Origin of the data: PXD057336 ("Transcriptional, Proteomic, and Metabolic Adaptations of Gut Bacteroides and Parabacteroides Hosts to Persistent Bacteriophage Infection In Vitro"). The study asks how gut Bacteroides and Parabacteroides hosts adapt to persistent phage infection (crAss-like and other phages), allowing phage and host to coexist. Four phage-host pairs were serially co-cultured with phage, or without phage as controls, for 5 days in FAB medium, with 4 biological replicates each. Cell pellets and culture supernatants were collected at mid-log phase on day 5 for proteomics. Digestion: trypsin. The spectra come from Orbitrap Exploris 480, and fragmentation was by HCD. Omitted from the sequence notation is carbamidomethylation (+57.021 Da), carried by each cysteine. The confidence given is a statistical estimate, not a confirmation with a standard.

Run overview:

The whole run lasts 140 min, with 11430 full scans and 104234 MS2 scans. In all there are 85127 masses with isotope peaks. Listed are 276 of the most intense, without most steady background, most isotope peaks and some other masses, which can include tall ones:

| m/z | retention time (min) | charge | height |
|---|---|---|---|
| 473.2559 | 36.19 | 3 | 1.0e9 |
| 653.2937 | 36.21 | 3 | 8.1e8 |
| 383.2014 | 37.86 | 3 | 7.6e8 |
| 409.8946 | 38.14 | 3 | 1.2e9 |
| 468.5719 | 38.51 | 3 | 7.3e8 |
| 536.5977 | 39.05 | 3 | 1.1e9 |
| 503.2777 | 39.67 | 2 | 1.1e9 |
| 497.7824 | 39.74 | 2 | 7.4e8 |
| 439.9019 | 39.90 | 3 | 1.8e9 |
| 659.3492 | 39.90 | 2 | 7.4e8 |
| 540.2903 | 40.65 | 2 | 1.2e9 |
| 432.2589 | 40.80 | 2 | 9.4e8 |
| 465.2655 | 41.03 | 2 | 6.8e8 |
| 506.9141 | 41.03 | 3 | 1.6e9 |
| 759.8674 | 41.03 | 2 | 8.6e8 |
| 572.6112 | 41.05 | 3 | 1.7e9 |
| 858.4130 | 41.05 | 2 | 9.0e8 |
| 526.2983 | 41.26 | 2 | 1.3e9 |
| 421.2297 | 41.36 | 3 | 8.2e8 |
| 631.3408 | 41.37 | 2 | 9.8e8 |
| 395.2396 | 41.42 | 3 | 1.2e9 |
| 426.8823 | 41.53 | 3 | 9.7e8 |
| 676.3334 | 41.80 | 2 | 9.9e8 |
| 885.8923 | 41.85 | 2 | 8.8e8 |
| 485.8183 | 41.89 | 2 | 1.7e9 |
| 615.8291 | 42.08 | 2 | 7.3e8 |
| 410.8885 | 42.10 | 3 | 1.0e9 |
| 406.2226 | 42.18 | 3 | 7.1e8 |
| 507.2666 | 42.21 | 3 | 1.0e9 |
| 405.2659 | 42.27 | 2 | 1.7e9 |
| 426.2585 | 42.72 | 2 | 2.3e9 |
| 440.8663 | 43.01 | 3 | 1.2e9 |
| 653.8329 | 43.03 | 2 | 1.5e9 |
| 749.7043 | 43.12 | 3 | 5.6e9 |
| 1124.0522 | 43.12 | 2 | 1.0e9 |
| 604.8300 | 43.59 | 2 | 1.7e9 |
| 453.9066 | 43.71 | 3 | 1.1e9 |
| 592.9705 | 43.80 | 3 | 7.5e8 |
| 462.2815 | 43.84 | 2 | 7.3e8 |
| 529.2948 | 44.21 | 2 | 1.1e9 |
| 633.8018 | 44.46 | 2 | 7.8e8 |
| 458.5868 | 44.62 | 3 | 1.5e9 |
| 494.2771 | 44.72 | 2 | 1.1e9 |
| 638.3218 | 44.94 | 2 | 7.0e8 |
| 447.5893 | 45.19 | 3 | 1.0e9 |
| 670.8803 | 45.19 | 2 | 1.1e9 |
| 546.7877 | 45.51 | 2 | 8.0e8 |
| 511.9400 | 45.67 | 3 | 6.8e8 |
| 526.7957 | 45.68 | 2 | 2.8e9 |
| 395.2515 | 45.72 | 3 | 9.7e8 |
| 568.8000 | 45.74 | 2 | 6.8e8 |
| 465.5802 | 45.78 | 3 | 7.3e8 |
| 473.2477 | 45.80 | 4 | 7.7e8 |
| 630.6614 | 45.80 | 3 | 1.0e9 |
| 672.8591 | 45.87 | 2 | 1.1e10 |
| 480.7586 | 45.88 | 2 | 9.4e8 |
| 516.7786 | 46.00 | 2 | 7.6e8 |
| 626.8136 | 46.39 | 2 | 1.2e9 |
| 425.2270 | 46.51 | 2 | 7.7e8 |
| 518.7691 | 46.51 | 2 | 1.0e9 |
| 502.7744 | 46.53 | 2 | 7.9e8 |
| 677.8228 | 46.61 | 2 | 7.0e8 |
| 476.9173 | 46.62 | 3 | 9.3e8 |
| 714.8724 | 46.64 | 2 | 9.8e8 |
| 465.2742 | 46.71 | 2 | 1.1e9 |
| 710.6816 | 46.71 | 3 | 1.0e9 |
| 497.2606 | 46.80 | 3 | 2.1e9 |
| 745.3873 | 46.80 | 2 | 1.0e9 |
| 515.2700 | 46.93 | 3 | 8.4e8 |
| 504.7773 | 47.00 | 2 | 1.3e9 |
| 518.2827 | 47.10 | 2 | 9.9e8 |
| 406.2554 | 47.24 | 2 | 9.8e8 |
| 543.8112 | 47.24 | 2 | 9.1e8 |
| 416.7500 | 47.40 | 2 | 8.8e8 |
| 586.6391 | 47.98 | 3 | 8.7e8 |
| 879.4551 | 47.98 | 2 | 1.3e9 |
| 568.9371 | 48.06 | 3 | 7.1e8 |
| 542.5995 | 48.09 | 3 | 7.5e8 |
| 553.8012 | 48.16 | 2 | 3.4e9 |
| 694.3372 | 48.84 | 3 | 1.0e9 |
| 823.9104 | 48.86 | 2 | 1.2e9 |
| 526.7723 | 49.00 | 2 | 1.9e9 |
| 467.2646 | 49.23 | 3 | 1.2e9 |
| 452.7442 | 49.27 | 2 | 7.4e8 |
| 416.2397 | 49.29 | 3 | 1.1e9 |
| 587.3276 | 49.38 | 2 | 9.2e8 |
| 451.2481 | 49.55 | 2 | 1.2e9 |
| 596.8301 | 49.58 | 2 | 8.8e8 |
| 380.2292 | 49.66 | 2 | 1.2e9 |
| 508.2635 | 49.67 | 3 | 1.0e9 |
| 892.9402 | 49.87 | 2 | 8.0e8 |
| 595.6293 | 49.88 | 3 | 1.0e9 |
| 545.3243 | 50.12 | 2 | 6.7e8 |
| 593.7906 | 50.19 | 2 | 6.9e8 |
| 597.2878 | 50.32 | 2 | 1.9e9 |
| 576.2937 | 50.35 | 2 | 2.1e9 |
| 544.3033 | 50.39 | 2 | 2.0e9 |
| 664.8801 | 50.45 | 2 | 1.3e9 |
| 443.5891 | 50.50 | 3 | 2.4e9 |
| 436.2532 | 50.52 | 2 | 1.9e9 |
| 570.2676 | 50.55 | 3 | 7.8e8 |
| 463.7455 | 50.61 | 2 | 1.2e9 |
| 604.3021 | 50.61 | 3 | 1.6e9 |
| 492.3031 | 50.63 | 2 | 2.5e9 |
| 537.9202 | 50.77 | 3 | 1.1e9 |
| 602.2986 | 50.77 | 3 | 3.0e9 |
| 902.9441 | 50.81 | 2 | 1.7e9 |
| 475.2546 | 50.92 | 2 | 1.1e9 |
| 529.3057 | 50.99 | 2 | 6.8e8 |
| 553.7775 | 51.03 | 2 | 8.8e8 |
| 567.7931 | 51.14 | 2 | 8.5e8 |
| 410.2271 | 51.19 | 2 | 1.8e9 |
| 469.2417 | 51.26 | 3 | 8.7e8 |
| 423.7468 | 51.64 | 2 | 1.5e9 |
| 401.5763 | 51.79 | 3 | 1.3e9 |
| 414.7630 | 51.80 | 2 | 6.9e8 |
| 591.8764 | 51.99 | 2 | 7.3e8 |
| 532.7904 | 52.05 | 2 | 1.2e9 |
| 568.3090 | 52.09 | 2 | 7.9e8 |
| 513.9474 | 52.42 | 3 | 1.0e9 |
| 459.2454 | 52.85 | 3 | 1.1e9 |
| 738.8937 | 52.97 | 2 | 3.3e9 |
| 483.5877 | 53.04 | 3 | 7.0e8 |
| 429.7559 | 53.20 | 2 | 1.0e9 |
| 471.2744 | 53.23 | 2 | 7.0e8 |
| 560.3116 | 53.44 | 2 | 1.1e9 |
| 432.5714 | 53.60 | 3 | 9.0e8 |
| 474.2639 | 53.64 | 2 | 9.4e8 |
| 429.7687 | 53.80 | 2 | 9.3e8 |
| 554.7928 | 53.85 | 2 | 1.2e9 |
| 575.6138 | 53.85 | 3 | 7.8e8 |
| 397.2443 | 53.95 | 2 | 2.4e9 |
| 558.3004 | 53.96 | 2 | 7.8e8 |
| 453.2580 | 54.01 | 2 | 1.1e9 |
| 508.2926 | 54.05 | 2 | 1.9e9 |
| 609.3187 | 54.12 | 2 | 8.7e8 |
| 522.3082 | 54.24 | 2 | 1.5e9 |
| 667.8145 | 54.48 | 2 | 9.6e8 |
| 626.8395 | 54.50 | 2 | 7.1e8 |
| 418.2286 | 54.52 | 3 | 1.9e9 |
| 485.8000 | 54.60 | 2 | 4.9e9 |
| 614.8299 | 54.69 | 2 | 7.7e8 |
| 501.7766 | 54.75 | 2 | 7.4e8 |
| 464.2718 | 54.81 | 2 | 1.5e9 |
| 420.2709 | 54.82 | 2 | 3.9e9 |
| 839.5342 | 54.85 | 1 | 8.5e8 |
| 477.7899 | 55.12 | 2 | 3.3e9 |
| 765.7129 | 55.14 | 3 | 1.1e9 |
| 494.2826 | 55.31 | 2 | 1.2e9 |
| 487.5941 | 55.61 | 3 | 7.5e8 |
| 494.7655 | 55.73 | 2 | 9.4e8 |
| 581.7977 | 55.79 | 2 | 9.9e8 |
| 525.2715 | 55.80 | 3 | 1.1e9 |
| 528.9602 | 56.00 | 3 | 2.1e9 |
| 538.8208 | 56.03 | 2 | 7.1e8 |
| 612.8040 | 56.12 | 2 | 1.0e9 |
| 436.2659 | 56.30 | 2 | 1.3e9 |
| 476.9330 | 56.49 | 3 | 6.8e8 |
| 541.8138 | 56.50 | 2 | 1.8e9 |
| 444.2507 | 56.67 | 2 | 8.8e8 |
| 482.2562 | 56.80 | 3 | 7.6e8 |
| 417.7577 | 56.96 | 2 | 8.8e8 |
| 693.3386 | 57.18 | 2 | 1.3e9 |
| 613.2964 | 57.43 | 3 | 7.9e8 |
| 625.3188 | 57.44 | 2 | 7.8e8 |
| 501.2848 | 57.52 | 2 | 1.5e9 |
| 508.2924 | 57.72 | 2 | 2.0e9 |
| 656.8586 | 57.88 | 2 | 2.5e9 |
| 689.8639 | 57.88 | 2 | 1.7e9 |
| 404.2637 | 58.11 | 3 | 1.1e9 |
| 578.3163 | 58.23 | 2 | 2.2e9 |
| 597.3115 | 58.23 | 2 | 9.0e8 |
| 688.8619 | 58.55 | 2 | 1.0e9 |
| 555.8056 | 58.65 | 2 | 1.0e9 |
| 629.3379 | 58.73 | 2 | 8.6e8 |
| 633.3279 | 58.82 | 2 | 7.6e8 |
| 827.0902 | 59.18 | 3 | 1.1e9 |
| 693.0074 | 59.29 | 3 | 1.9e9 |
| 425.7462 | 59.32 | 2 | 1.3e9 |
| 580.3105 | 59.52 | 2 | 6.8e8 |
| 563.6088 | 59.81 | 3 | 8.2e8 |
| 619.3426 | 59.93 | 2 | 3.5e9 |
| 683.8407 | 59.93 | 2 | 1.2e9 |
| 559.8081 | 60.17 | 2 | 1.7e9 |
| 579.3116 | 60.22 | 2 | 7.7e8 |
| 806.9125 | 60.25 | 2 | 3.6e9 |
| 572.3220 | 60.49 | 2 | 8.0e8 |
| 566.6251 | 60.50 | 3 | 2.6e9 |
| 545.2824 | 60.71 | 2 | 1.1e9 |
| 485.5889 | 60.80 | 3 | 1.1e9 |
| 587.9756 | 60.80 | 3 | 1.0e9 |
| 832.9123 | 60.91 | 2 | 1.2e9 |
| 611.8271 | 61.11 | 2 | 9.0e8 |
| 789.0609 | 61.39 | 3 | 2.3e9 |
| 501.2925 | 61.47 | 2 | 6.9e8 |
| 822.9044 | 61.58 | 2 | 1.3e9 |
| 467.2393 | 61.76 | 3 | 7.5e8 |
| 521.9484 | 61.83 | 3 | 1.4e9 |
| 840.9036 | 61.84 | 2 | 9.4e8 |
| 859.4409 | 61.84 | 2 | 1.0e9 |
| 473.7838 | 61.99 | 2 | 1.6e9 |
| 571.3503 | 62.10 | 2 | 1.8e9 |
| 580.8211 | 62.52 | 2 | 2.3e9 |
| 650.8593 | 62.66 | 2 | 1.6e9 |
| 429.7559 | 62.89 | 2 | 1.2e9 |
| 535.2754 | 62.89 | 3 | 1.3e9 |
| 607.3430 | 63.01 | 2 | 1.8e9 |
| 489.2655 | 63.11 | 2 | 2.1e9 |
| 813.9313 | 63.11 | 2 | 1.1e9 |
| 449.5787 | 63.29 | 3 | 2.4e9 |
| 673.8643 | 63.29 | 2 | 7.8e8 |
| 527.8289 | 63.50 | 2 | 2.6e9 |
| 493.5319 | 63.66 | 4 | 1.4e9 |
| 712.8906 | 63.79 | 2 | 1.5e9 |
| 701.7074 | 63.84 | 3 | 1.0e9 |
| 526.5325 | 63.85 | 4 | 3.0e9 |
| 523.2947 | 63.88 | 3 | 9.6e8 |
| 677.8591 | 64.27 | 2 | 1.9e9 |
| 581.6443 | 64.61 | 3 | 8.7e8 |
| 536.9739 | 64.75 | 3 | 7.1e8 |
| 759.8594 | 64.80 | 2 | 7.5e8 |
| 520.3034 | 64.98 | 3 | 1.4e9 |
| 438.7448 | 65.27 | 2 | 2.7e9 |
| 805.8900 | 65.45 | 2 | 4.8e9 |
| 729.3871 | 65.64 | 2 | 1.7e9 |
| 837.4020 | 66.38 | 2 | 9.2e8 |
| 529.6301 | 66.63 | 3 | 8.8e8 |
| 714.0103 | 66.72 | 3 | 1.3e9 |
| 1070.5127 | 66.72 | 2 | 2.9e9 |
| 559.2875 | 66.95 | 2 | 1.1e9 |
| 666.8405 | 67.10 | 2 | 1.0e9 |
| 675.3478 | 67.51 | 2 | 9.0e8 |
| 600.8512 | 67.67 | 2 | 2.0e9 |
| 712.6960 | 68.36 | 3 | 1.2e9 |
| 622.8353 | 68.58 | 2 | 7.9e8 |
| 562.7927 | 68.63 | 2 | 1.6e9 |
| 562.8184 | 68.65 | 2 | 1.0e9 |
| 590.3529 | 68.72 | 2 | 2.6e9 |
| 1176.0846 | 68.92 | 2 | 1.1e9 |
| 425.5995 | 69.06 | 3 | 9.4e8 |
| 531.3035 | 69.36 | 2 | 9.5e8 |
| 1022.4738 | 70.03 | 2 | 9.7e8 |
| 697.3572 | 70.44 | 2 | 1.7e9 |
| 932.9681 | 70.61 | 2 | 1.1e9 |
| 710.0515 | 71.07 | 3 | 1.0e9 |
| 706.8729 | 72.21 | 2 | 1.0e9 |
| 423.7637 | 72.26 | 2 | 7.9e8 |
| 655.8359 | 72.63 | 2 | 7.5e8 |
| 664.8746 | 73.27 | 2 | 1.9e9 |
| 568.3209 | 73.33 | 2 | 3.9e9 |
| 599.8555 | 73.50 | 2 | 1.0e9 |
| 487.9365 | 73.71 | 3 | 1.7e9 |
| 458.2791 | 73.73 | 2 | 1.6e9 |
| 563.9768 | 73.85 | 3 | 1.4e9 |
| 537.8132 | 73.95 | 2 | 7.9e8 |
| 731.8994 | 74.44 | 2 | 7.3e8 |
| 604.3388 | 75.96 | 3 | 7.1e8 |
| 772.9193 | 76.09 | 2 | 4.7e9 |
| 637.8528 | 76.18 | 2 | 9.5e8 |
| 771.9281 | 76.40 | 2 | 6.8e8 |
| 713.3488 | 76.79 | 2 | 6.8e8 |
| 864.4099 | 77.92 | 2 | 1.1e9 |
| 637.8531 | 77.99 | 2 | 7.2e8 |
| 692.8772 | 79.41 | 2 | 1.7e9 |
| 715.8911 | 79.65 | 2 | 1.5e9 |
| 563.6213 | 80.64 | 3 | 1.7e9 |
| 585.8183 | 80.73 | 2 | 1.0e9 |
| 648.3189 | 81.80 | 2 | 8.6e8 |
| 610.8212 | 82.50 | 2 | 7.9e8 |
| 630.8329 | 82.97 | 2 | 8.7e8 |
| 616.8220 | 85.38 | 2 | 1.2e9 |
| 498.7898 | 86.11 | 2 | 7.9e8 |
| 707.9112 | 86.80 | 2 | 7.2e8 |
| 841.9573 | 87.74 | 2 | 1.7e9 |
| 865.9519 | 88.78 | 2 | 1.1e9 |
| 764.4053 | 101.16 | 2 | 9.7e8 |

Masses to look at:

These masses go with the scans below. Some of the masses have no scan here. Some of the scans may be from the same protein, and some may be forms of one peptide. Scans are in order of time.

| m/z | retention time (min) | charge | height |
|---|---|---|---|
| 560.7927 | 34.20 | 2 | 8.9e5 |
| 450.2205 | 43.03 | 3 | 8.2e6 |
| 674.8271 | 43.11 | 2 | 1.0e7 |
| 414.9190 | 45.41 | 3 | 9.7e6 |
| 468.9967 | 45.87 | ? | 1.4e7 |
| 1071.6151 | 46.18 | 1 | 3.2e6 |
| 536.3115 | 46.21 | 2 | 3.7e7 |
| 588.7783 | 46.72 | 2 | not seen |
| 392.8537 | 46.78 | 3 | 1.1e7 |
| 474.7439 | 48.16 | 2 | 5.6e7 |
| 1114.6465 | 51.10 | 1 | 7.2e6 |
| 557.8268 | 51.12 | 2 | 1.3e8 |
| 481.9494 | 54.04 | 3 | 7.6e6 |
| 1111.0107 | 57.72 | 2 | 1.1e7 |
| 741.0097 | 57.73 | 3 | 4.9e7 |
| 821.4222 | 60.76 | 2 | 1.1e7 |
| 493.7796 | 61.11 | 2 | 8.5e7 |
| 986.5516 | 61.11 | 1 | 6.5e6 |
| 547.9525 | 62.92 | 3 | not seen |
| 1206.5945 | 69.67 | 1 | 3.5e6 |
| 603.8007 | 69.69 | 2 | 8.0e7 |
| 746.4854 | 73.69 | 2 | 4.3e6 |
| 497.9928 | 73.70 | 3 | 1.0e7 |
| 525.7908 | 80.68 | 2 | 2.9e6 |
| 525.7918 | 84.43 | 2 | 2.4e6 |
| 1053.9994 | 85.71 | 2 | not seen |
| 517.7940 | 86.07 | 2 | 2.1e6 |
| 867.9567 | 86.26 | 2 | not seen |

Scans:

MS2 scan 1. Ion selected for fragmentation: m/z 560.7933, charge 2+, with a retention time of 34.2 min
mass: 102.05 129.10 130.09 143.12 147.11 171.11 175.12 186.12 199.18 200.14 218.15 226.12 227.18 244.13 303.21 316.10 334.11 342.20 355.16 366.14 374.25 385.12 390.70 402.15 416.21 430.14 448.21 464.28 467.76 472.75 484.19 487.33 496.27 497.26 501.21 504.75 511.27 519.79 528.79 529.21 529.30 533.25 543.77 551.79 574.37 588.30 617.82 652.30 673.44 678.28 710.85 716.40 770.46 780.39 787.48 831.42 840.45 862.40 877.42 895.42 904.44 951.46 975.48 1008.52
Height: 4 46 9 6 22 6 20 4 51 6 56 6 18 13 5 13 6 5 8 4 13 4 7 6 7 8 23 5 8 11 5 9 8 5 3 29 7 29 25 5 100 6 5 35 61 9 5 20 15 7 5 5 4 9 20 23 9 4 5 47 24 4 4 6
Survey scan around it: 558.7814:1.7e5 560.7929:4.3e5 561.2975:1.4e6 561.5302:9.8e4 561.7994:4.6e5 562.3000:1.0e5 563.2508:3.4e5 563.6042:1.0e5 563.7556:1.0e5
Potential peptides: {"EGM(+15.99)NVSLAKR": "99%"}
Marked peaks:
  102.05 a1
  175.12 y1
  303.21 y2
  316.10 b3-H2O
  334.11 b3
  374.25 y3
  430.14 b4-H2O
  464.28 y9-CH4SO^2
  467.76 y8^2
  487.33 y4
  496.27 y9^2
  528.79 p-CH4SO^2
  529.21 b5-H2O
  551.79 p-H2O^2
  574.37 y5
  673.44 y6
  770.46 y7-NH3
  787.48 y7
Probable co-eluting peptide: LLDKTM(+15.99)ADAK, 2+, precursor 561.30. Ions: y1 147.11, y2 218.15, b2 227.18, b3 342.20, y6 652.30, y7 780.39, y8 895.42, b8 904.44, b9 975.48

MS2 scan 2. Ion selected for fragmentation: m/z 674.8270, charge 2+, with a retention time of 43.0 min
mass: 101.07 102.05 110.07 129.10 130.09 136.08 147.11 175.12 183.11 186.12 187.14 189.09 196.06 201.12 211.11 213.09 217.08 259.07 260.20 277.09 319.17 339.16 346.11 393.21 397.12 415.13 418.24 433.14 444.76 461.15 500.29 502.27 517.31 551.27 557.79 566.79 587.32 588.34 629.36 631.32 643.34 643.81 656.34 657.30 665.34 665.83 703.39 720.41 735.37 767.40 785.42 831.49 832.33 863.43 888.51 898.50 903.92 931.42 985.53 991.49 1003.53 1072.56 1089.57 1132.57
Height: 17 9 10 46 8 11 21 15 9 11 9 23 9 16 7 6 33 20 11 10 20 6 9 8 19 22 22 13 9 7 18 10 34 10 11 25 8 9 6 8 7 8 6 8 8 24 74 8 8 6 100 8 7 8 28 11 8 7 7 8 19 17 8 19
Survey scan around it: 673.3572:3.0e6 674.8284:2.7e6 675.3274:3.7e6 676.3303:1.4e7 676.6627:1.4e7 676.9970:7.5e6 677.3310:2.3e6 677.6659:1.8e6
Potential peptides: {"SEEDGKWVVSGR": "99%"}
Marked peaks:
  102.05 immonium E
  175.12 y1
  186.12 internal GK
  189.09 a2
  217.08 b2
  319.17 y3
  418.24 y4
  444.76 y8^2
  461.15 b4
  500.29 y5-NH3
  502.27 y9^2
  517.31 y5
  557.79 y10-H2O^2
  566.79 y10^2
  631.32 y11^2
  665.83 p-H2O^2
  703.39 y6
  831.49 y7
  888.51 y8
  931.42 b8
  985.53 y9-H2O
  1003.53 y9
  1132.57 y10

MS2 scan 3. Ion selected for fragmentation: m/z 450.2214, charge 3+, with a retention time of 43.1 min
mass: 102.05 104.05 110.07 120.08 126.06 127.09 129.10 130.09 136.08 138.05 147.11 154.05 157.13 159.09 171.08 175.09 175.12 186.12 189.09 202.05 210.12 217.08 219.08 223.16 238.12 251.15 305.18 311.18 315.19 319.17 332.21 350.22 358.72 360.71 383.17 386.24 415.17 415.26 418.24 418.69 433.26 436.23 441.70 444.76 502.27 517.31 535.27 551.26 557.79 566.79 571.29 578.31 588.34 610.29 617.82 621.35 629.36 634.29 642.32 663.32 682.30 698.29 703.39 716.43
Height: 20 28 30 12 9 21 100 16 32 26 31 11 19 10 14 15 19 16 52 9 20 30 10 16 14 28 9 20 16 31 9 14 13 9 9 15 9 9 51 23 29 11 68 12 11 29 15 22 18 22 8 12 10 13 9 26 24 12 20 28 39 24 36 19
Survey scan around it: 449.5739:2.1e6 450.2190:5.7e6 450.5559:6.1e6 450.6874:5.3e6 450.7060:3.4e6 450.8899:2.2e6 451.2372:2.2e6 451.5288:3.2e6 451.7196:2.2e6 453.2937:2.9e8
Same neutral mass as scan 2, in a different charge state and at about the same time. Shared peaks include scan 2's y1, y3, y4, y5, y6, y8^2, y9^2 and y10^2.
Potential peptides: {"SEEDGKWVVSGR": "99%"}
Marked peaks:
  102.05 immonium E
  159.09 immonium W
  175.12 y1
  189.09 a2
  217.08 b2
  319.17 y3
  418.24 y4
  444.76 y8^2
  502.27 y9^2
  517.31 y5
  557.79 y10-H2O^2
  566.79 y10^2
  703.39 y6

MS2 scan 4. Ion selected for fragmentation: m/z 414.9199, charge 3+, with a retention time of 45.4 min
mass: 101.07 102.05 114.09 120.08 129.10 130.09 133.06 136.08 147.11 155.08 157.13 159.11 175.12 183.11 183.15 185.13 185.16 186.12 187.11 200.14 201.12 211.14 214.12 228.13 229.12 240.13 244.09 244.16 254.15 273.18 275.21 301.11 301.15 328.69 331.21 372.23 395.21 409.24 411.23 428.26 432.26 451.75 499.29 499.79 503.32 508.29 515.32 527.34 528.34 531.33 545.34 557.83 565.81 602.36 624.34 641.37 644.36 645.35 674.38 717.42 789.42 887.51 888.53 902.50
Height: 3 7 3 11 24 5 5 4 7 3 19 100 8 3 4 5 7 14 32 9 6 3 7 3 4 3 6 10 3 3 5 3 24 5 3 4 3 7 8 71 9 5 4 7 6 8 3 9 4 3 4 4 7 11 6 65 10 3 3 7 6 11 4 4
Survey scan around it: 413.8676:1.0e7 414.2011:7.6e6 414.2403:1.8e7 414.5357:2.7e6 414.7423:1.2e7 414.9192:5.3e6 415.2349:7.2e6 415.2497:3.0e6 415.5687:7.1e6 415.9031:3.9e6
Potential peptides: {"KVILDEIERK": "90%"}
Marked peaks:
  102.05 immonium E
  129.10 y1-H2O
  130.09 y1-NH3
  147.11 y1
  211.14 b2-NH3
  273.18 y4^2
  328.69 y5-H2O^2
  395.21 y6^2
  409.24 p-NH3^3
  432.26 y3
  451.75 y7^2
  499.29 y8-H2O^2
  499.79 y8-NH3^2
  508.29 y8^2
  545.34 y4
  557.83 y9^2
  674.38 y5
  789.42 y6
  902.50 y7
Probable co-eluting peptide: SVNVPGVR, 2+, precursor 414.24. Ions: y1 175.12, b2 187.11, b3 301.15, y3 331.21, y4 428.26, y6 641.37

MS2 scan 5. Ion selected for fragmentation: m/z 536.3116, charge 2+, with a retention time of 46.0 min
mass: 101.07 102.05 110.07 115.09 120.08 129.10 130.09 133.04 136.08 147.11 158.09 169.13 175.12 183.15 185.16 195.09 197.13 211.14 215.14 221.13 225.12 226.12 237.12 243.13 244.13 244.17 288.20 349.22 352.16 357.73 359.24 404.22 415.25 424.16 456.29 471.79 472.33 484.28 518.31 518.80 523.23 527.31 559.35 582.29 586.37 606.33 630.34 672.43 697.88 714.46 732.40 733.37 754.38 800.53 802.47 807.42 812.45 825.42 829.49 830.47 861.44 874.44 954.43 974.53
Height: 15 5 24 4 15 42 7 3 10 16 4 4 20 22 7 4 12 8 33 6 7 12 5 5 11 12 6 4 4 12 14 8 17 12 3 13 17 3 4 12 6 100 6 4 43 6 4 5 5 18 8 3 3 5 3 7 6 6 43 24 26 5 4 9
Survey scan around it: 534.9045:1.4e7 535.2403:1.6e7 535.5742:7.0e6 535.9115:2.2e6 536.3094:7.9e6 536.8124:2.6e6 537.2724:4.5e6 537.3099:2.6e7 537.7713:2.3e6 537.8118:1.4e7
Potential peptides: {"ELDKNLALR": "99%"}
Marked peaks:
  102.05 a1
  158.09 y1-NH3
  175.12 y1
  215.14 a2
  225.12 b2-H2O
  243.13 b2
  244.13 internal DK
  288.20 y2
  349.22 y6-NH3^2
  357.73 y6^2
  359.24 y3
  415.25 y7^2
  471.79 y8^2
  472.33 y4
  527.31 p-H2O^2
  582.29 b5-H2O
  586.37 y5
  714.46 y6
  829.49 y7

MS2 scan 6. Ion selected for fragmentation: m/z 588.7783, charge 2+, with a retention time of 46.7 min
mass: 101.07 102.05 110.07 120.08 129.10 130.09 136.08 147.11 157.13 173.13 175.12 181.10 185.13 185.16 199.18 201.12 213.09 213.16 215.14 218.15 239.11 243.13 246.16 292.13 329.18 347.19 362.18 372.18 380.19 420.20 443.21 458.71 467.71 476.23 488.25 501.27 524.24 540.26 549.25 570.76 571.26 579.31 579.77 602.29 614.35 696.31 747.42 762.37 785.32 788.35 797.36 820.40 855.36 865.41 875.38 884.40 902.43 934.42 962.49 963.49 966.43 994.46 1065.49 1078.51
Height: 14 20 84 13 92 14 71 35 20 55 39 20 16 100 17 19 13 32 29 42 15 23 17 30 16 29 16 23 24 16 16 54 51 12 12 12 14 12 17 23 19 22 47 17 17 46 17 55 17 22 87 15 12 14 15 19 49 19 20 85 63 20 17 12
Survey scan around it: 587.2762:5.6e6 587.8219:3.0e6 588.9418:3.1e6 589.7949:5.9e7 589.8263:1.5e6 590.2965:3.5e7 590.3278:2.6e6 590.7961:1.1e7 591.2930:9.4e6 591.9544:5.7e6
Potential peptides: {"ELHTFEGMGR": "99%"}
Marked peaks:
  102.05 a1
  110.07 immonium H
  120.08 immonium F
  175.12 y1
  215.14 a2
  243.13 b2
  362.18 b3-H2O
  380.19 b3
  420.20 y4
  458.71 y8-H2O^2
  467.71 y8^2
  549.25 y5
  579.77 p-H2O^2
  696.31 y6
  797.36 y7
  934.42 y8

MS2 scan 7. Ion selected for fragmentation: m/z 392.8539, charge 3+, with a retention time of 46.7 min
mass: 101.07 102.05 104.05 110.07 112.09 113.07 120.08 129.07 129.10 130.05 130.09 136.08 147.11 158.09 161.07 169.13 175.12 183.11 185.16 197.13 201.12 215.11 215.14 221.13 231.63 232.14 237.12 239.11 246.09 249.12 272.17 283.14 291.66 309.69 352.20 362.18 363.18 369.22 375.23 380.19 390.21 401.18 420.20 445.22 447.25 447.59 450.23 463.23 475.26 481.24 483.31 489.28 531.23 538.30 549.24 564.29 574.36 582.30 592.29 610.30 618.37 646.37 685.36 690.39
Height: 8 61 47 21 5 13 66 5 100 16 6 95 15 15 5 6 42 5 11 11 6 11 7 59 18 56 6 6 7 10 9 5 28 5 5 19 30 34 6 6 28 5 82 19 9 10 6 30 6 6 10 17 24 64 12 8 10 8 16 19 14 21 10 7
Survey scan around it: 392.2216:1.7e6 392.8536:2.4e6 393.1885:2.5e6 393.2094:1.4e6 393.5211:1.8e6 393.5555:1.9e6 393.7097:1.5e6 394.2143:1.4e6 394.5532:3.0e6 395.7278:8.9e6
Same neutral mass as scan 6, at another charge and at about the same time. Shared peaks include scan 6's b3, y1, y4 and y5.
Potential peptides: {"ELHTFEGMGR": "99%"}
Marked peaks:
  102.05 a1
  104.05 immonium M
  110.07 immonium H
  112.09 immonium R-NH3
  120.08 immonium F
  158.09 y1-NH3
  175.12 y1
  215.11 y2-NH3
  215.14 a2
  221.13 internal TF-CO
  232.14 y2
  239.11 internal HT
  246.09 internal GMG
  249.12 internal TF
  352.20 a3
  362.18 b3-H2O
  363.18 y3
  380.19 b3
  420.20 y4
  463.23 b4-H2O
  481.24 b4
  531.23 y5-H2O
  549.24 y5
  610.30 b5-H2O

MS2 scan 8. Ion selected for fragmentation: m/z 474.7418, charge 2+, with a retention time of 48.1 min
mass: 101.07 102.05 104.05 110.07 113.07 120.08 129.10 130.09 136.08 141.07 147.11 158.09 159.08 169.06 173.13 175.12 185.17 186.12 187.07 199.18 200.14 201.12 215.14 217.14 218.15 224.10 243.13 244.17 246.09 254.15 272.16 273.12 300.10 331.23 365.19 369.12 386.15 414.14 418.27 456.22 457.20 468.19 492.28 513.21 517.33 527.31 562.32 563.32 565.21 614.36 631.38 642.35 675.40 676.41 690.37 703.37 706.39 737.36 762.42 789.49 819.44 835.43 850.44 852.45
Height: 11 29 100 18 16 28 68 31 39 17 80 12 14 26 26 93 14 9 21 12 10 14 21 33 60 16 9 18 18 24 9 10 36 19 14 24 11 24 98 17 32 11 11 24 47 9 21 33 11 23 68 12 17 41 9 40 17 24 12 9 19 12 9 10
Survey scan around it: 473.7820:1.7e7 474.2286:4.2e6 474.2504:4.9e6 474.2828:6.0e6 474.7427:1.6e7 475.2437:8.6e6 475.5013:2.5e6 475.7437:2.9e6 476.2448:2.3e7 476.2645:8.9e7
Potential peptides: {"EGMNVSLAK": "90%"}
Marked peaks:
  102.05 a1
  104.05 immonium M
  129.10 y1-H2O
  130.09 y1-NH3
  147.11 y1
  159.08 a2
  169.06 b2-H2O
  187.07 b2
  200.14 y2-H2O
  201.12 y2-NH3
  218.15 y2
  246.09 internal MN
  254.15 internal SLA-H2O
  272.16 internal SLA
  300.10 b3-H2O
  331.23 y3
  414.14 b4-H2O
  418.27 y4
  513.21 b5-H2O
  517.33 y5
  614.36 y6-NH3
  631.38 y6
  762.42 y7
  819.44 y8

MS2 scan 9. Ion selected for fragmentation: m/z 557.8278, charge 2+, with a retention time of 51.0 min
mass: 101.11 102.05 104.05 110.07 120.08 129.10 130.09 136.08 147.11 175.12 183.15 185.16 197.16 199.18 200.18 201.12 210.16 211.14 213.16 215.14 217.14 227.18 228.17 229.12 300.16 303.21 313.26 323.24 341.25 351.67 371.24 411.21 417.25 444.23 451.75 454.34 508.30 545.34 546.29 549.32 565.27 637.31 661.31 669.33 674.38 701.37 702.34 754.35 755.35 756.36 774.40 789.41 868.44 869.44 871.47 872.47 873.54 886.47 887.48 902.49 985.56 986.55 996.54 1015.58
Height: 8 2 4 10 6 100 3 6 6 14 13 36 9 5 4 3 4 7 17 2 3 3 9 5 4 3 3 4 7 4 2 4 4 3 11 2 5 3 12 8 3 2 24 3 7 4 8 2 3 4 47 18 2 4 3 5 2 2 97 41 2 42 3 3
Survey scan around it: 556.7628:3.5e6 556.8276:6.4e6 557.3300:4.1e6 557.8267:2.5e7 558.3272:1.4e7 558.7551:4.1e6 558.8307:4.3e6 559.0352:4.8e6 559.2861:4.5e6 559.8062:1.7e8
Compared with scan 4, this peptide measures about 128.10 Da lighter. Moved by the same mass: scan 4's y4 to 417.25 (y3 here), y5 to 546.29 (y4 here), y6 to 661.31 (y5 here), y7 to 774.40 (y6 here).
Potential peptides: {"KVILDEIER": "99%"}
Marked peaks:
  101.11 a1
  102.05 immonium E
  175.12 y1
  185.16 internal VI-CO
  199.18 internal IL-CO
  200.18 a2
  201.12 internal LD-CO
  210.16 b2-H2O
  211.14 b2-NH3
  213.16 internal VI
  227.18 internal IL
  228.17 b2
  229.12 internal LD
  313.26 a3
  323.24 b3-H2O
  341.25 b3
  417.25 y3
  454.34 b4
  546.29 y4
  549.32 p-NH3^2
  661.31 y5
  774.40 y6
  887.48 y7
  986.55 y8

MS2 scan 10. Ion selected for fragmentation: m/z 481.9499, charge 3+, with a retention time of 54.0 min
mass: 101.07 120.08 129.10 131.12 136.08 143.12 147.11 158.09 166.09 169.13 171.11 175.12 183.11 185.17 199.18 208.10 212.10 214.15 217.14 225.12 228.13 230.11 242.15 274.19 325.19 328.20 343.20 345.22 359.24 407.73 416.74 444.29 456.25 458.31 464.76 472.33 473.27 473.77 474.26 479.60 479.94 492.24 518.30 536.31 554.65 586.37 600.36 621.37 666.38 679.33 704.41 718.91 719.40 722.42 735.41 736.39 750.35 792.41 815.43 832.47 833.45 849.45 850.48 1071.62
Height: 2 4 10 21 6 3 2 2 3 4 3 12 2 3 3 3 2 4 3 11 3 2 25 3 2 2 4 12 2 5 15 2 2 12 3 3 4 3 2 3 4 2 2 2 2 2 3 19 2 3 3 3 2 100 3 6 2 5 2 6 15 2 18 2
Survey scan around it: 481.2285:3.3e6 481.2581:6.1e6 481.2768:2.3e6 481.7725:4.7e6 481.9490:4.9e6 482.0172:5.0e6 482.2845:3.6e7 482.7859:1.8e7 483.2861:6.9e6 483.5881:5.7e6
Relative to scan 5, the neutral mass is about 372.22 Da heavier. Recurring here: that scan's y1, y3, y4 and y5.
Potential peptides: {"LMKELDKNLALR": "90%"}
Marked peaks:
  158.09 y1-NH3
  175.12 y1
  217.14 a2
  359.24 y3
  472.33 y4
  536.31 y9^2
  586.37 y5
  600.36 y10^2
  1071.62 y9
Probable co-eluting peptide: IQTYIAVR, 2+, precursor 482.29. Ions: b2 242.15, y2 274.19, b3 343.20, y3 345.22, y4 458.31, y5 621.37, y6 722.42, y7 850.48

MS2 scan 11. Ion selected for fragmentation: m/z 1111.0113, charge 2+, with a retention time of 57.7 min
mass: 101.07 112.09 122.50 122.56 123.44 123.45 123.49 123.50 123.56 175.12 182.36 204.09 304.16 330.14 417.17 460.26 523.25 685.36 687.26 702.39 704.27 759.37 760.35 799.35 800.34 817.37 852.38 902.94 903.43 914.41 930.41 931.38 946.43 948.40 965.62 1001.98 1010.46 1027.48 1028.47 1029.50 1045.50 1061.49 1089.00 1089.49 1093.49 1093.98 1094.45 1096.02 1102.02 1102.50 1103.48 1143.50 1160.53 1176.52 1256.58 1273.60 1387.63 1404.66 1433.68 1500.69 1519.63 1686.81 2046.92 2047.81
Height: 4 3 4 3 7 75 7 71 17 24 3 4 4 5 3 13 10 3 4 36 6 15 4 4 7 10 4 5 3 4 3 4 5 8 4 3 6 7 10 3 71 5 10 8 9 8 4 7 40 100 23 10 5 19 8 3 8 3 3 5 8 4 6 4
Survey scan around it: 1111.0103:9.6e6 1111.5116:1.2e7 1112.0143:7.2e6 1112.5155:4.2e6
Potential peptides: {"SNQSTGELMLDNNDLERER": "99%"}
Marked peaks:
  101.07 immonium Q
  112.09 immonium R-NH3
  175.12 y1
  304.16 y2
  330.14 b3
  417.17 b4
  460.26 y3
  685.36 y5-NH3
  687.26 b7-NH3
  702.39 y5
  704.27 b7
  759.37 y12^2
  799.35 b8-H2O
  800.34 b8-NH3
  817.37 b8
  902.94 y15^2
  930.41 b9-H2O
  931.38 b9-NH3
  946.43 y16^2
  948.40 b9
  1010.46 y17^2
  1027.48 y8-H2O
  1028.47 y8-NH3
  1045.50 y8
  1061.49 b10
  1102.02 p-H2O^2
  1102.50 p-NH3^2
  1143.50 y9-NH3
  1160.53 y9
  1176.52 b11
  1256.58 y10-NH3
  1273.60 y10
  1387.63 y11-NH3
  1404.66 y11
  1500.69 y12-NH3
  1519.63 b14
  1686.81 y14-NH3
  2046.92 b18

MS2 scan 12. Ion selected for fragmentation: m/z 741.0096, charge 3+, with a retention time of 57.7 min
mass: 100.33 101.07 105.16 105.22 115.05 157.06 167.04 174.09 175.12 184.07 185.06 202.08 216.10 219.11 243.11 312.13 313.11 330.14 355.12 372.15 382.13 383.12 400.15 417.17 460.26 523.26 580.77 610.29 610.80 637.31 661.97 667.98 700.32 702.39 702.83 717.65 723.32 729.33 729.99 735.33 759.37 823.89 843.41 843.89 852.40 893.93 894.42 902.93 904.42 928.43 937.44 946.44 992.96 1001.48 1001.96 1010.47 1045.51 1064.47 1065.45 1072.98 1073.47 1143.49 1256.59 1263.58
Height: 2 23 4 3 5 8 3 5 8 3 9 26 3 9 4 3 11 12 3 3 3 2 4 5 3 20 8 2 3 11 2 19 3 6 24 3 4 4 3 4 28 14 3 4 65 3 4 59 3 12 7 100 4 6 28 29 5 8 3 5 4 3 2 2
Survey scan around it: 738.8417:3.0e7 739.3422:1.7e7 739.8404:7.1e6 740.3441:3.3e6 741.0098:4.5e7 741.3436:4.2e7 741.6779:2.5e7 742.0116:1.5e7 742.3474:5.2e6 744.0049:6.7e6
The same neutral mass as scan 11, at another charge and at about the same time. Shared peaks include scan 11's y1, y3, y5, y8, y12^2, y15^2, y16^2 and y17^2.
Potential peptides: {"SNQSTGELMLDNNDLERER": "99%"}
Marked peaks:
  101.07 immonium Q
  174.09 a2
  175.12 y1
  184.07 b2-H2O
  185.06 b2-NH3
  202.08 b2
  216.10 internal QS
  243.11 internal NQ
  312.13 b3-H2O
  313.11 b3-NH3
  330.14 b3
  400.15 b4-NH3
  417.17 b4
  460.26 y3
  523.26 y8^2
  580.77 y9^2
  637.31 y10^2
  702.39 y5
  702.83 y11^2
  735.33 p-NH3^3
  759.37 y12^2
  823.89 y13^2
  843.41 y14-H2O^2
  843.89 y14-NH3^2
  852.40 y14^2
  893.93 y15-H2O^2
  894.42 y15-NH3^2
  902.93 y15^2
  937.44 y16-H2O^2
  946.44 y16^2
  1001.96 y17-NH3^2
  1010.47 y17^2
  1045.51 y8
  1256.59 y10-NH3

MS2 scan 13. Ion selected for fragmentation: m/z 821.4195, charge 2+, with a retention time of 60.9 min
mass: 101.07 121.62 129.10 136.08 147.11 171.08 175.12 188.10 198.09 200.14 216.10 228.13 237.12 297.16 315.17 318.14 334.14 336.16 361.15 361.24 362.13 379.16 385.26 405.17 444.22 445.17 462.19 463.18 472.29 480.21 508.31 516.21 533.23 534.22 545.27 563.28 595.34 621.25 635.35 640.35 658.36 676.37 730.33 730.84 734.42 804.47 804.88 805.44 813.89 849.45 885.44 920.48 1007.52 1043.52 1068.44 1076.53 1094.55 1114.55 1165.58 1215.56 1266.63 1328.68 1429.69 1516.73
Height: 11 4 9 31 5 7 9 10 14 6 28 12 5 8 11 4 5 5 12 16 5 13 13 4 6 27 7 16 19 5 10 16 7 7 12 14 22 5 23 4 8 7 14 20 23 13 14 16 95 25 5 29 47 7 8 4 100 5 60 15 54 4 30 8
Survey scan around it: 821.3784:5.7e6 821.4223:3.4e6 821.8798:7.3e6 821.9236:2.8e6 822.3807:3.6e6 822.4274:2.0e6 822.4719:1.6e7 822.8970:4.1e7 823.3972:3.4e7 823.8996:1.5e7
Potential peptides: {"TNVLTASAGEAIMAHR": "60%", "none of these": "40%"}
Marked peaks:
  175.12 y1
  188.10 a2
  198.09 b2-H2O
  216.10 b2
  297.16 b3-H2O
  315.17 b3

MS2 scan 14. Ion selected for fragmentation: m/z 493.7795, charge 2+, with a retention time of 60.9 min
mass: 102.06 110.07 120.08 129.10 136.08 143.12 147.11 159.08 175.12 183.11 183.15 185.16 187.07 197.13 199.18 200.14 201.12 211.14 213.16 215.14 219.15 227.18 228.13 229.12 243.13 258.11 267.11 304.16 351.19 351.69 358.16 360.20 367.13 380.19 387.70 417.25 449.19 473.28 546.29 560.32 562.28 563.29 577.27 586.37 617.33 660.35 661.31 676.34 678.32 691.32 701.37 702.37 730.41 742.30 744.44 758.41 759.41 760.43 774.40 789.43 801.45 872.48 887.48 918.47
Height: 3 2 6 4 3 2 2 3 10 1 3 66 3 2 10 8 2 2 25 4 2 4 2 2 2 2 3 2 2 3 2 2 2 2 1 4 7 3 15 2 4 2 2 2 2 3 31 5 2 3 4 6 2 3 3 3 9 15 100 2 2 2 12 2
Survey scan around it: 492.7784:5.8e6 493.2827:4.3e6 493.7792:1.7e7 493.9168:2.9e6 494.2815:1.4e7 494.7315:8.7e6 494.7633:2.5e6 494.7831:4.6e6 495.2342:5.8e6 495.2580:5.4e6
Compared with scan 9, this peptide measures about 128.10 Da lighter. Recurring here: scan 9's y1, y3, y4, y5, y6 and y7. Moved by the same mass: that scan's b3 to 213.16 (b2 here).
Potential peptides: {"VILDEIER": "99%"}
Marked peaks:
  102.06 immonium E
  175.12 y1
  185.16 a2
  199.18 internal IL-CO
  201.12 internal LD-CO
  213.16 b2
  215.14 internal EI-CO
  227.18 internal IL
  229.12 internal LD
  243.13 internal EI
  304.16 y2
  358.16 internal LDE
  387.70 y6^2
  417.25 y3
  546.29 y4
  661.31 y5
  774.40 y6
  887.48 y7
Probable co-eluting peptide: NDHPIVLELGCGR, 3+, precursor 493.92. Ions: b3 367.13, y4 449.19, y5 562.28, b5 577.27, b6 676.34, y6 691.32, b7 789.43, b8 918.47

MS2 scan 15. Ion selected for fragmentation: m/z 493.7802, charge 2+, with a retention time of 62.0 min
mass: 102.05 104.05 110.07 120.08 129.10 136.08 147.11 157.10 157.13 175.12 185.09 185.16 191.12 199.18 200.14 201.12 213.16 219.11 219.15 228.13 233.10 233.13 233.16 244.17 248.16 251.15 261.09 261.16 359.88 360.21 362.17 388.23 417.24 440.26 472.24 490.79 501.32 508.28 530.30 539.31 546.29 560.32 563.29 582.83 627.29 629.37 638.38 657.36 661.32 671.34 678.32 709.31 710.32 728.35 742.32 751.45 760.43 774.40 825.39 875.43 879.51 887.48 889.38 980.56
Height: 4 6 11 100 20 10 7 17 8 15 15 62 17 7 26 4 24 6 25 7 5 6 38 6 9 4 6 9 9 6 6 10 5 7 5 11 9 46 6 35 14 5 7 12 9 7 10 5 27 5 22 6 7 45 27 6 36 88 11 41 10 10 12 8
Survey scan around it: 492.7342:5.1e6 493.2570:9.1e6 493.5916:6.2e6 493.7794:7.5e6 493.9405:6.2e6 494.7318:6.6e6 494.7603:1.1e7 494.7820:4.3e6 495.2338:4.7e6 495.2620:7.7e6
Same precursor as scan 14. Shared peaks include that scan's b2, y1, y3, y4, y5, y6 and y7.
Potential peptides: {"VILDEIER": "99%"}
Marked peaks:
  102.05 immonium E
  175.12 y1
  185.16 a2
  213.16 b2
  417.24 y3
  546.29 y4
  661.32 y5
  774.40 y6
  887.48 y7
Probable co-eluting peptide: FAPSPTGALHIGGVR, 3+, precursor 493.94. Ions: b2 219.11, y4 388.23, y5 501.32, y9 879.51, y10 980.56

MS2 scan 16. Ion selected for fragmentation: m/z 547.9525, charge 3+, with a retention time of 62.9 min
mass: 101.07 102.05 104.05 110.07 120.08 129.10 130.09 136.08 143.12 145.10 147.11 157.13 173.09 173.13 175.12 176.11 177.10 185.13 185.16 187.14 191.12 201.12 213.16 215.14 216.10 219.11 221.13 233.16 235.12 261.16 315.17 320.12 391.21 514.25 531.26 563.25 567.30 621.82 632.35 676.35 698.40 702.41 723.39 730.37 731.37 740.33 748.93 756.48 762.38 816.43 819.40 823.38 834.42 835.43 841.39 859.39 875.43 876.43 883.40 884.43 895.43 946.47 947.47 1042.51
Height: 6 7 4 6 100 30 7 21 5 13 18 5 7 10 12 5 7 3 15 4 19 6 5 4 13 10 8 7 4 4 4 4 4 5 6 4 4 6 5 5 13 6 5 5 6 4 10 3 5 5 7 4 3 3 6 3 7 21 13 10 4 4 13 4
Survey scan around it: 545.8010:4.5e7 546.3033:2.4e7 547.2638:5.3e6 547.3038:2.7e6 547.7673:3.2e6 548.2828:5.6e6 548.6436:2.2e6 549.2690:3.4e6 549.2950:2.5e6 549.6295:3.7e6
Potential peptides: {"TNVLTASAGEAIMAHR": "90%"}
Marked peaks:
  102.05 immonium E
  104.05 immonium M
  110.07 immonium H
  175.12 y1
  216.10 b2
  315.17 b3
  514.25 y4
  762.38 y15-NH3^2
  1042.51 y10

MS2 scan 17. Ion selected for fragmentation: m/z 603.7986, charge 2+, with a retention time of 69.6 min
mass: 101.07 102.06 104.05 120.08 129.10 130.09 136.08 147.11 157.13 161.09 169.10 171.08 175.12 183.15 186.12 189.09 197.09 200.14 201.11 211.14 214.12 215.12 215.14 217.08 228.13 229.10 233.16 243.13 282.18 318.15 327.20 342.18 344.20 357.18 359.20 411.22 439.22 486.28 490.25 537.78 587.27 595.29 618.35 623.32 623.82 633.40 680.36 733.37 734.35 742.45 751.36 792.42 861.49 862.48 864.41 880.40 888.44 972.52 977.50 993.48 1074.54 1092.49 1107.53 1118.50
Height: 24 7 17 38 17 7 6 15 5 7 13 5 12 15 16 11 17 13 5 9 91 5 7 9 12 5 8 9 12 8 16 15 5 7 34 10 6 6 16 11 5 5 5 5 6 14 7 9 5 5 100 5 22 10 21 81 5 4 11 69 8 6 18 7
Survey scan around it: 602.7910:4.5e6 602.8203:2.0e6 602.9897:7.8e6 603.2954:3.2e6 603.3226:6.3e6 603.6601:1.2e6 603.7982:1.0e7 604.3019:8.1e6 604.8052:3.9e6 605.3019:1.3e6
Potential peptides: {"VNLEFNMPSR": "99%"}
Marked peaks:
  102.06 immonium E
  104.05 immonium M
  120.08 immonium F
  175.12 y1
  186.12 a2
  197.09 b2-NH3
  200.14 internal NL-CO
  201.11 internal MP-CO
  214.12 b2
  215.12 b2+i
  215.14 internal LE-CO
  228.13 internal NL
  229.10 internal MP
  243.13 internal LE
  327.20 b3
  342.18 y3-NH3
  357.18 internal NLE
  359.20 y3
  439.22 b4-NH3
  490.25 y4
  595.29 p-NH3^2
  751.36 y6
  880.40 y7
  993.48 y8
  1107.53 y9

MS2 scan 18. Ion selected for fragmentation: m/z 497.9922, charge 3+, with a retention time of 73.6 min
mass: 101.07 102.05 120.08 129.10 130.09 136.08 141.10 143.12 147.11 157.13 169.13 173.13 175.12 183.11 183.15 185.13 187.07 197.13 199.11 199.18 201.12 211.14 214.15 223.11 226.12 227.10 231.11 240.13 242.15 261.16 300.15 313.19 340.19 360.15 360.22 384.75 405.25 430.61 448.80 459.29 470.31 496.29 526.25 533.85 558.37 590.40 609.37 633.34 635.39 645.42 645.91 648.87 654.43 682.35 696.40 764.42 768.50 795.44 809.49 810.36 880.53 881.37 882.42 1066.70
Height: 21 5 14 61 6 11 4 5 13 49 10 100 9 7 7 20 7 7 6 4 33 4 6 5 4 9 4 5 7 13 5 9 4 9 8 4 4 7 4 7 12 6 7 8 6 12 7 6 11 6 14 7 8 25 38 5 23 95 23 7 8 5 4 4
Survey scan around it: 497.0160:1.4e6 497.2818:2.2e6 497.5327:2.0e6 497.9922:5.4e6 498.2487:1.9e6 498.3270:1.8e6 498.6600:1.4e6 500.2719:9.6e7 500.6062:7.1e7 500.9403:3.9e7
Potential peptides: {"ALQIGLKPIVVVNK": "99%"}
Marked peaks:
  101.07 immonium Q
  129.10 y1-H2O
  130.09 y1-NH3
  147.11 y1
  157.13 a2
  185.13 b2
  261.16 y2
  313.19 b3
  360.22 y3
  384.75 y7^2
  448.80 y8^2
  459.29 y4
  533.85 y10^2
  558.37 y5
  590.40 y11^2
  645.91 y12-NH3^2
  654.43 y12^2
  768.50 y7
  1066.70 y10

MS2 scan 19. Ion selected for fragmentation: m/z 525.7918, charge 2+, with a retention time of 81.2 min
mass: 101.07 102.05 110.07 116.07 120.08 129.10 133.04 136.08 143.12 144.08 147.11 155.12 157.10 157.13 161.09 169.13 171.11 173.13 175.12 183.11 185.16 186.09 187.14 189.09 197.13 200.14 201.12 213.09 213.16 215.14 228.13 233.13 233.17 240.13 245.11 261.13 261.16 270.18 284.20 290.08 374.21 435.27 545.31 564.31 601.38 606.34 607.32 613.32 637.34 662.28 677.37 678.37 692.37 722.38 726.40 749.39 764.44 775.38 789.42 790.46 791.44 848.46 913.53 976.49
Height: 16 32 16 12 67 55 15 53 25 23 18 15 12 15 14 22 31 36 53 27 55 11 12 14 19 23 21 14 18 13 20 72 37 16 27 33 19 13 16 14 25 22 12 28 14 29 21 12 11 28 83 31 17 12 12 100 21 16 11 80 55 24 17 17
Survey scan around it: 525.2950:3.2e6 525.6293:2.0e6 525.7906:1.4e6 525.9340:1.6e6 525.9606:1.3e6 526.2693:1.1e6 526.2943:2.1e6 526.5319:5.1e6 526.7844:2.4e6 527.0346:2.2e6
Potential peptides: {"M(+15.99)LLAGNLFR": "95%"}
Marked peaks:
  120.08 immonium F
  175.12 y1
  197.13 b2-CH4SO
  233.13 a2
  261.13 b2
  374.21 b3
  435.27 y3
  606.34 y5
  677.37 y6
  790.46 y7
Probable co-eluting peptide: VAIVGASGAVGQEFLR, 3+, precursor 525.29. Ions: b2 171.11, b3 284.20, y4 564.31, y5 692.37, y6 749.39, y7 848.46

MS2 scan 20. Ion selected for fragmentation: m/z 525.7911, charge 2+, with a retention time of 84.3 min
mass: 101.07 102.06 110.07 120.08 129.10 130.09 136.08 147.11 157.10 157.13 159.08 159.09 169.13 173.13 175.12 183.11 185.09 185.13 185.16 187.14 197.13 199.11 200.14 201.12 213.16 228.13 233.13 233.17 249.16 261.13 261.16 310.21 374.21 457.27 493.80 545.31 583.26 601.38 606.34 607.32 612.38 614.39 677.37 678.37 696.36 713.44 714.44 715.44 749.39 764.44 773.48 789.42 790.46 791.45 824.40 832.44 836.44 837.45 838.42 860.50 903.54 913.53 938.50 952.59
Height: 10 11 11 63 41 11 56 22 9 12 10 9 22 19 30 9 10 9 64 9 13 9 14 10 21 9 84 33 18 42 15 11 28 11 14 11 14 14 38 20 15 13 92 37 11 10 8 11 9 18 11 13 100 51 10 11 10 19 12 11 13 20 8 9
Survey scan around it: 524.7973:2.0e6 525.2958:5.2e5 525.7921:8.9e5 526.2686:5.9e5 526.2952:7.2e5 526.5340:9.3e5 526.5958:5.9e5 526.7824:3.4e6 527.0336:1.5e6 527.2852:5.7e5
The same precursor as scan 19, but 3 min later. The peaks in common include that scan's b2, b3, y1, y5, y6 and y7.
Potential peptides: {"M(+15.99)LLAGNLFR": "99%"}
Marked peaks:
  120.08 immonium F
  175.12 y1
  197.13 b2-CH4SO
  233.13 a2
  261.13 b2
  310.21 b3-CH4SO
  374.21 b3
  493.80 p-CH4SO^2
  606.34 y5
  677.37 y6
  790.46 y7
  903.54 y8

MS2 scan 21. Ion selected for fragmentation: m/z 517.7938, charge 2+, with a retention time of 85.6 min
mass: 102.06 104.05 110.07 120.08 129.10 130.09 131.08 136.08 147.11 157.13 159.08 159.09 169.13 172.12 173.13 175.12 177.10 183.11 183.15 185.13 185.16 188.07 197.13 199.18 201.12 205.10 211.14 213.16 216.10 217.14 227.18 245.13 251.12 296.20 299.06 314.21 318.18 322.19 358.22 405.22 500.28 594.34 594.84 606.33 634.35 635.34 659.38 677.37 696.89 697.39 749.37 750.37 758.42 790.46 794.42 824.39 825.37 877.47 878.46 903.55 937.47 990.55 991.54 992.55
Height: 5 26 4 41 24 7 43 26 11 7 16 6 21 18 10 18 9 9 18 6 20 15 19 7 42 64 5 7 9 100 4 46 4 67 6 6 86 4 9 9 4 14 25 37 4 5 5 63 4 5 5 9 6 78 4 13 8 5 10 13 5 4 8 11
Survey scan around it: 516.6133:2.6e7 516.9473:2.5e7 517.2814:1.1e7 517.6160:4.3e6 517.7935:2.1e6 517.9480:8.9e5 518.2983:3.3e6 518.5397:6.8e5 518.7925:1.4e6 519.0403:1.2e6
Relative to scan 20, this peptide measures about 15.99 Da lighter. Shared peaks include scan 20's y1, y5, y6, y7 and y8. Shifted by that mass: that scan's b2 to 245.13, b3 to 358.22.
Potential peptides: {"MLLAGNLFR": "99%"}
Marked peaks:
  104.05 immonium M
  120.08 immonium F
  175.12 y1
  217.14 a2
  245.13 b2
  322.19 y2
  358.22 b3
  606.33 y5
  677.37 y6
  790.46 y7
  903.55 y8

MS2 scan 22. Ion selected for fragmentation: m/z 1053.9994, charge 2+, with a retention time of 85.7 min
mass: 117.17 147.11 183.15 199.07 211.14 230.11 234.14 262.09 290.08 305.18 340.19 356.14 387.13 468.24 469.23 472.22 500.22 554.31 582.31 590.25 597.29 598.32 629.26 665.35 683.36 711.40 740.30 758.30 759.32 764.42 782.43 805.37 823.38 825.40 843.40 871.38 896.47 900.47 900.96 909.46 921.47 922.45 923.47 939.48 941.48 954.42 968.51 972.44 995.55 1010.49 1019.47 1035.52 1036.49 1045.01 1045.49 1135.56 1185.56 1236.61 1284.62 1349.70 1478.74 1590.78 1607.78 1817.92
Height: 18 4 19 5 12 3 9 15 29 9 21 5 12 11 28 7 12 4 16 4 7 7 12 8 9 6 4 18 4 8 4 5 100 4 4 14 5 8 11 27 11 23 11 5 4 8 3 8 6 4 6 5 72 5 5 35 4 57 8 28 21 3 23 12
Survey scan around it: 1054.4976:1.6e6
Potential peptides: {"CEPIEELTVNVPEEYASK": "99%"}
Marked peaks:
  147.11 y1
  183.15 internal PI-CO
  211.14 internal PI
  234.14 y2
  262.09 a2
  290.08 b2
  305.18 y3
  340.19 internal EPI
  356.14 internal PEE
  387.13 b3
  468.24 y4
  469.23 internal EPIE
  472.22 a4
  500.22 b4
  582.31 internal PIEEL
  590.25 internal PEEYA
  597.29 y5
  629.26 b5
  683.36 internal PIEELT
  740.30 b6-H2O
  758.30 b6
  805.37 y7-H2O
  823.38 y7
  871.38 b7
  909.46 y16^2
  922.45 y8
  954.42 b8-H2O
  972.44 b8
  1019.47 y9-NH3
  1036.49 y9
  1045.49 p-NH3^2
  1135.56 y10
  1236.61 y11
  1284.62 b11
  1349.70 y12
  1478.74 y13
  1607.78 y14
  1817.92 y16

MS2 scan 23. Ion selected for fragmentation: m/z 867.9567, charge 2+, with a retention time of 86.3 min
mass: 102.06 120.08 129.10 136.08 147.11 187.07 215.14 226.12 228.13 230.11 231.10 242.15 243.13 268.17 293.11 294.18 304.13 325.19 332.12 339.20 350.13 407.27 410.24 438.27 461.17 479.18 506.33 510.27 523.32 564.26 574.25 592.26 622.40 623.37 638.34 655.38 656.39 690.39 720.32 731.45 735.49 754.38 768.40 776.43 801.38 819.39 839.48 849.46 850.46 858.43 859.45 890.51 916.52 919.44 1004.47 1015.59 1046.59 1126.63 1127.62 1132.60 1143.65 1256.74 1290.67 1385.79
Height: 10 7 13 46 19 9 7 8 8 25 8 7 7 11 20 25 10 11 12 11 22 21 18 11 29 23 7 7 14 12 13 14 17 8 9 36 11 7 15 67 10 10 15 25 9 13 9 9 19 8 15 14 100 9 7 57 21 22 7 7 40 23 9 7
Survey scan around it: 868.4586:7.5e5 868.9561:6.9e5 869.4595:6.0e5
Potential peptides: {"EGYELQVGQPQVIFK": "99%"}
Marked peaks:
  102.06 a1
  120.08 immonium F
  129.10 y1-H2O
  136.08 immonium Y
  147.11 y1
  187.07 b2
  215.14 internal EL-CO
  226.12 internal QP
  228.13 internal QV
  242.15 internal LQ
  243.13 internal EL
  293.11 internal YE
  294.18 y2
  325.19 internal PQV
  332.12 b3-H2O
  350.13 b3
  407.27 y3
  438.27 internal PQVI
  461.17 b4-H2O
  479.18 b4
  506.33 y4
  574.25 b5-H2O
  592.26 b5
  720.32 b6
  731.45 y6
  801.38 b7-H2O
  819.39 b7
  859.45 p-NH3^2
  916.52 y8
  1004.47 b9
  1015.59 y9
  1126.63 y10-NH3
  1143.65 y10
  1256.74 y11
  1385.79 y12

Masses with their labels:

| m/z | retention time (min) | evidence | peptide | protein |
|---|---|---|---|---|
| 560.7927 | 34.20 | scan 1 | EGM(+15.99)NVSLAKR | typA |
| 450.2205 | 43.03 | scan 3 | SEEDGKWVVSGR | typA |
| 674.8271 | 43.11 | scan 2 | SEEDGKWVVSGR | typA |
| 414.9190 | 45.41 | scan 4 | KVILDEIERK | typA |
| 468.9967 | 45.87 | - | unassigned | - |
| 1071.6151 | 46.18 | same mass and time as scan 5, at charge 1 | ELDKNLALR | typA |
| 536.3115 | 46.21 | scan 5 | ELDKNLALR | typA |
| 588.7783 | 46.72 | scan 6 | ELHTFEGMGR | typA |
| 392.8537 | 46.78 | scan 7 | ELHTFEGMGR | typA |
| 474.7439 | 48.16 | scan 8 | EGMNVSLAK | typA |
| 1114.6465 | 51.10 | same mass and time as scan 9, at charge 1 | KVILDEIER | typA |
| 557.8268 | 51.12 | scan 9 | KVILDEIER | typA |
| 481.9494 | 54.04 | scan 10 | LMKELDKNLALR | typA |
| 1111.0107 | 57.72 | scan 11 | SNQSTGELMLDNNDLERER | typA |
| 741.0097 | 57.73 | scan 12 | SNQSTGELMLDNNDLERER | typA |
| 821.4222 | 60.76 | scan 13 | TNVLTASAGEAIMAHR (uncertain) | typA, if the peptide is right |
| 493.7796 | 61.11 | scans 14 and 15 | VILDEIER | typA |
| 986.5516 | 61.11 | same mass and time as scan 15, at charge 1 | VILDEIER | typA |
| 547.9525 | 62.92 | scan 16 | TNVLTASAGEAIMAHR | typA |
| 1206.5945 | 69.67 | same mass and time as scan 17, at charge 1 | VNLEFNMPSR | typA |
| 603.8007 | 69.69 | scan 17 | VNLEFNMPSR | typA |
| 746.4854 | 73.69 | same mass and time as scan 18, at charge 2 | ALQIGLKPIVVVNK | typA |
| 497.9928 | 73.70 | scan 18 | ALQIGLKPIVVVNK | typA |
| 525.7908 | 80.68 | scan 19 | M(+15.99)LLAGNLFR | typA |
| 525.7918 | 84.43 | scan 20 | M(+15.99)LLAGNLFR | typA |
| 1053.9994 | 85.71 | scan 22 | CEPIEELTVNVPEEYASK | typA |
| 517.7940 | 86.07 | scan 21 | MLLAGNLFR | typA |
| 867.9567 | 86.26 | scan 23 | EGYELQVGQPQVIFK | typA |

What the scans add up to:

- Scans 1, 2, 3, 4, 5, 6, 7, 8, 9, 10, 11, 12, 14, 15, 16, 17, 18, 19, 20, 21, 22 and 23: 16 peptides of Large ribosomal subunit assembly factor BipA (typA, A0A6N2UYS3, Bacteroides intestinalis). These scans cover residues 52-79, 143-156, 259-268, 279-288, 361-372, 376-387, 402-416, 423-440, 462-471, 478-493 and 613-622 of its 627 residues. Scan 13 may belong here too.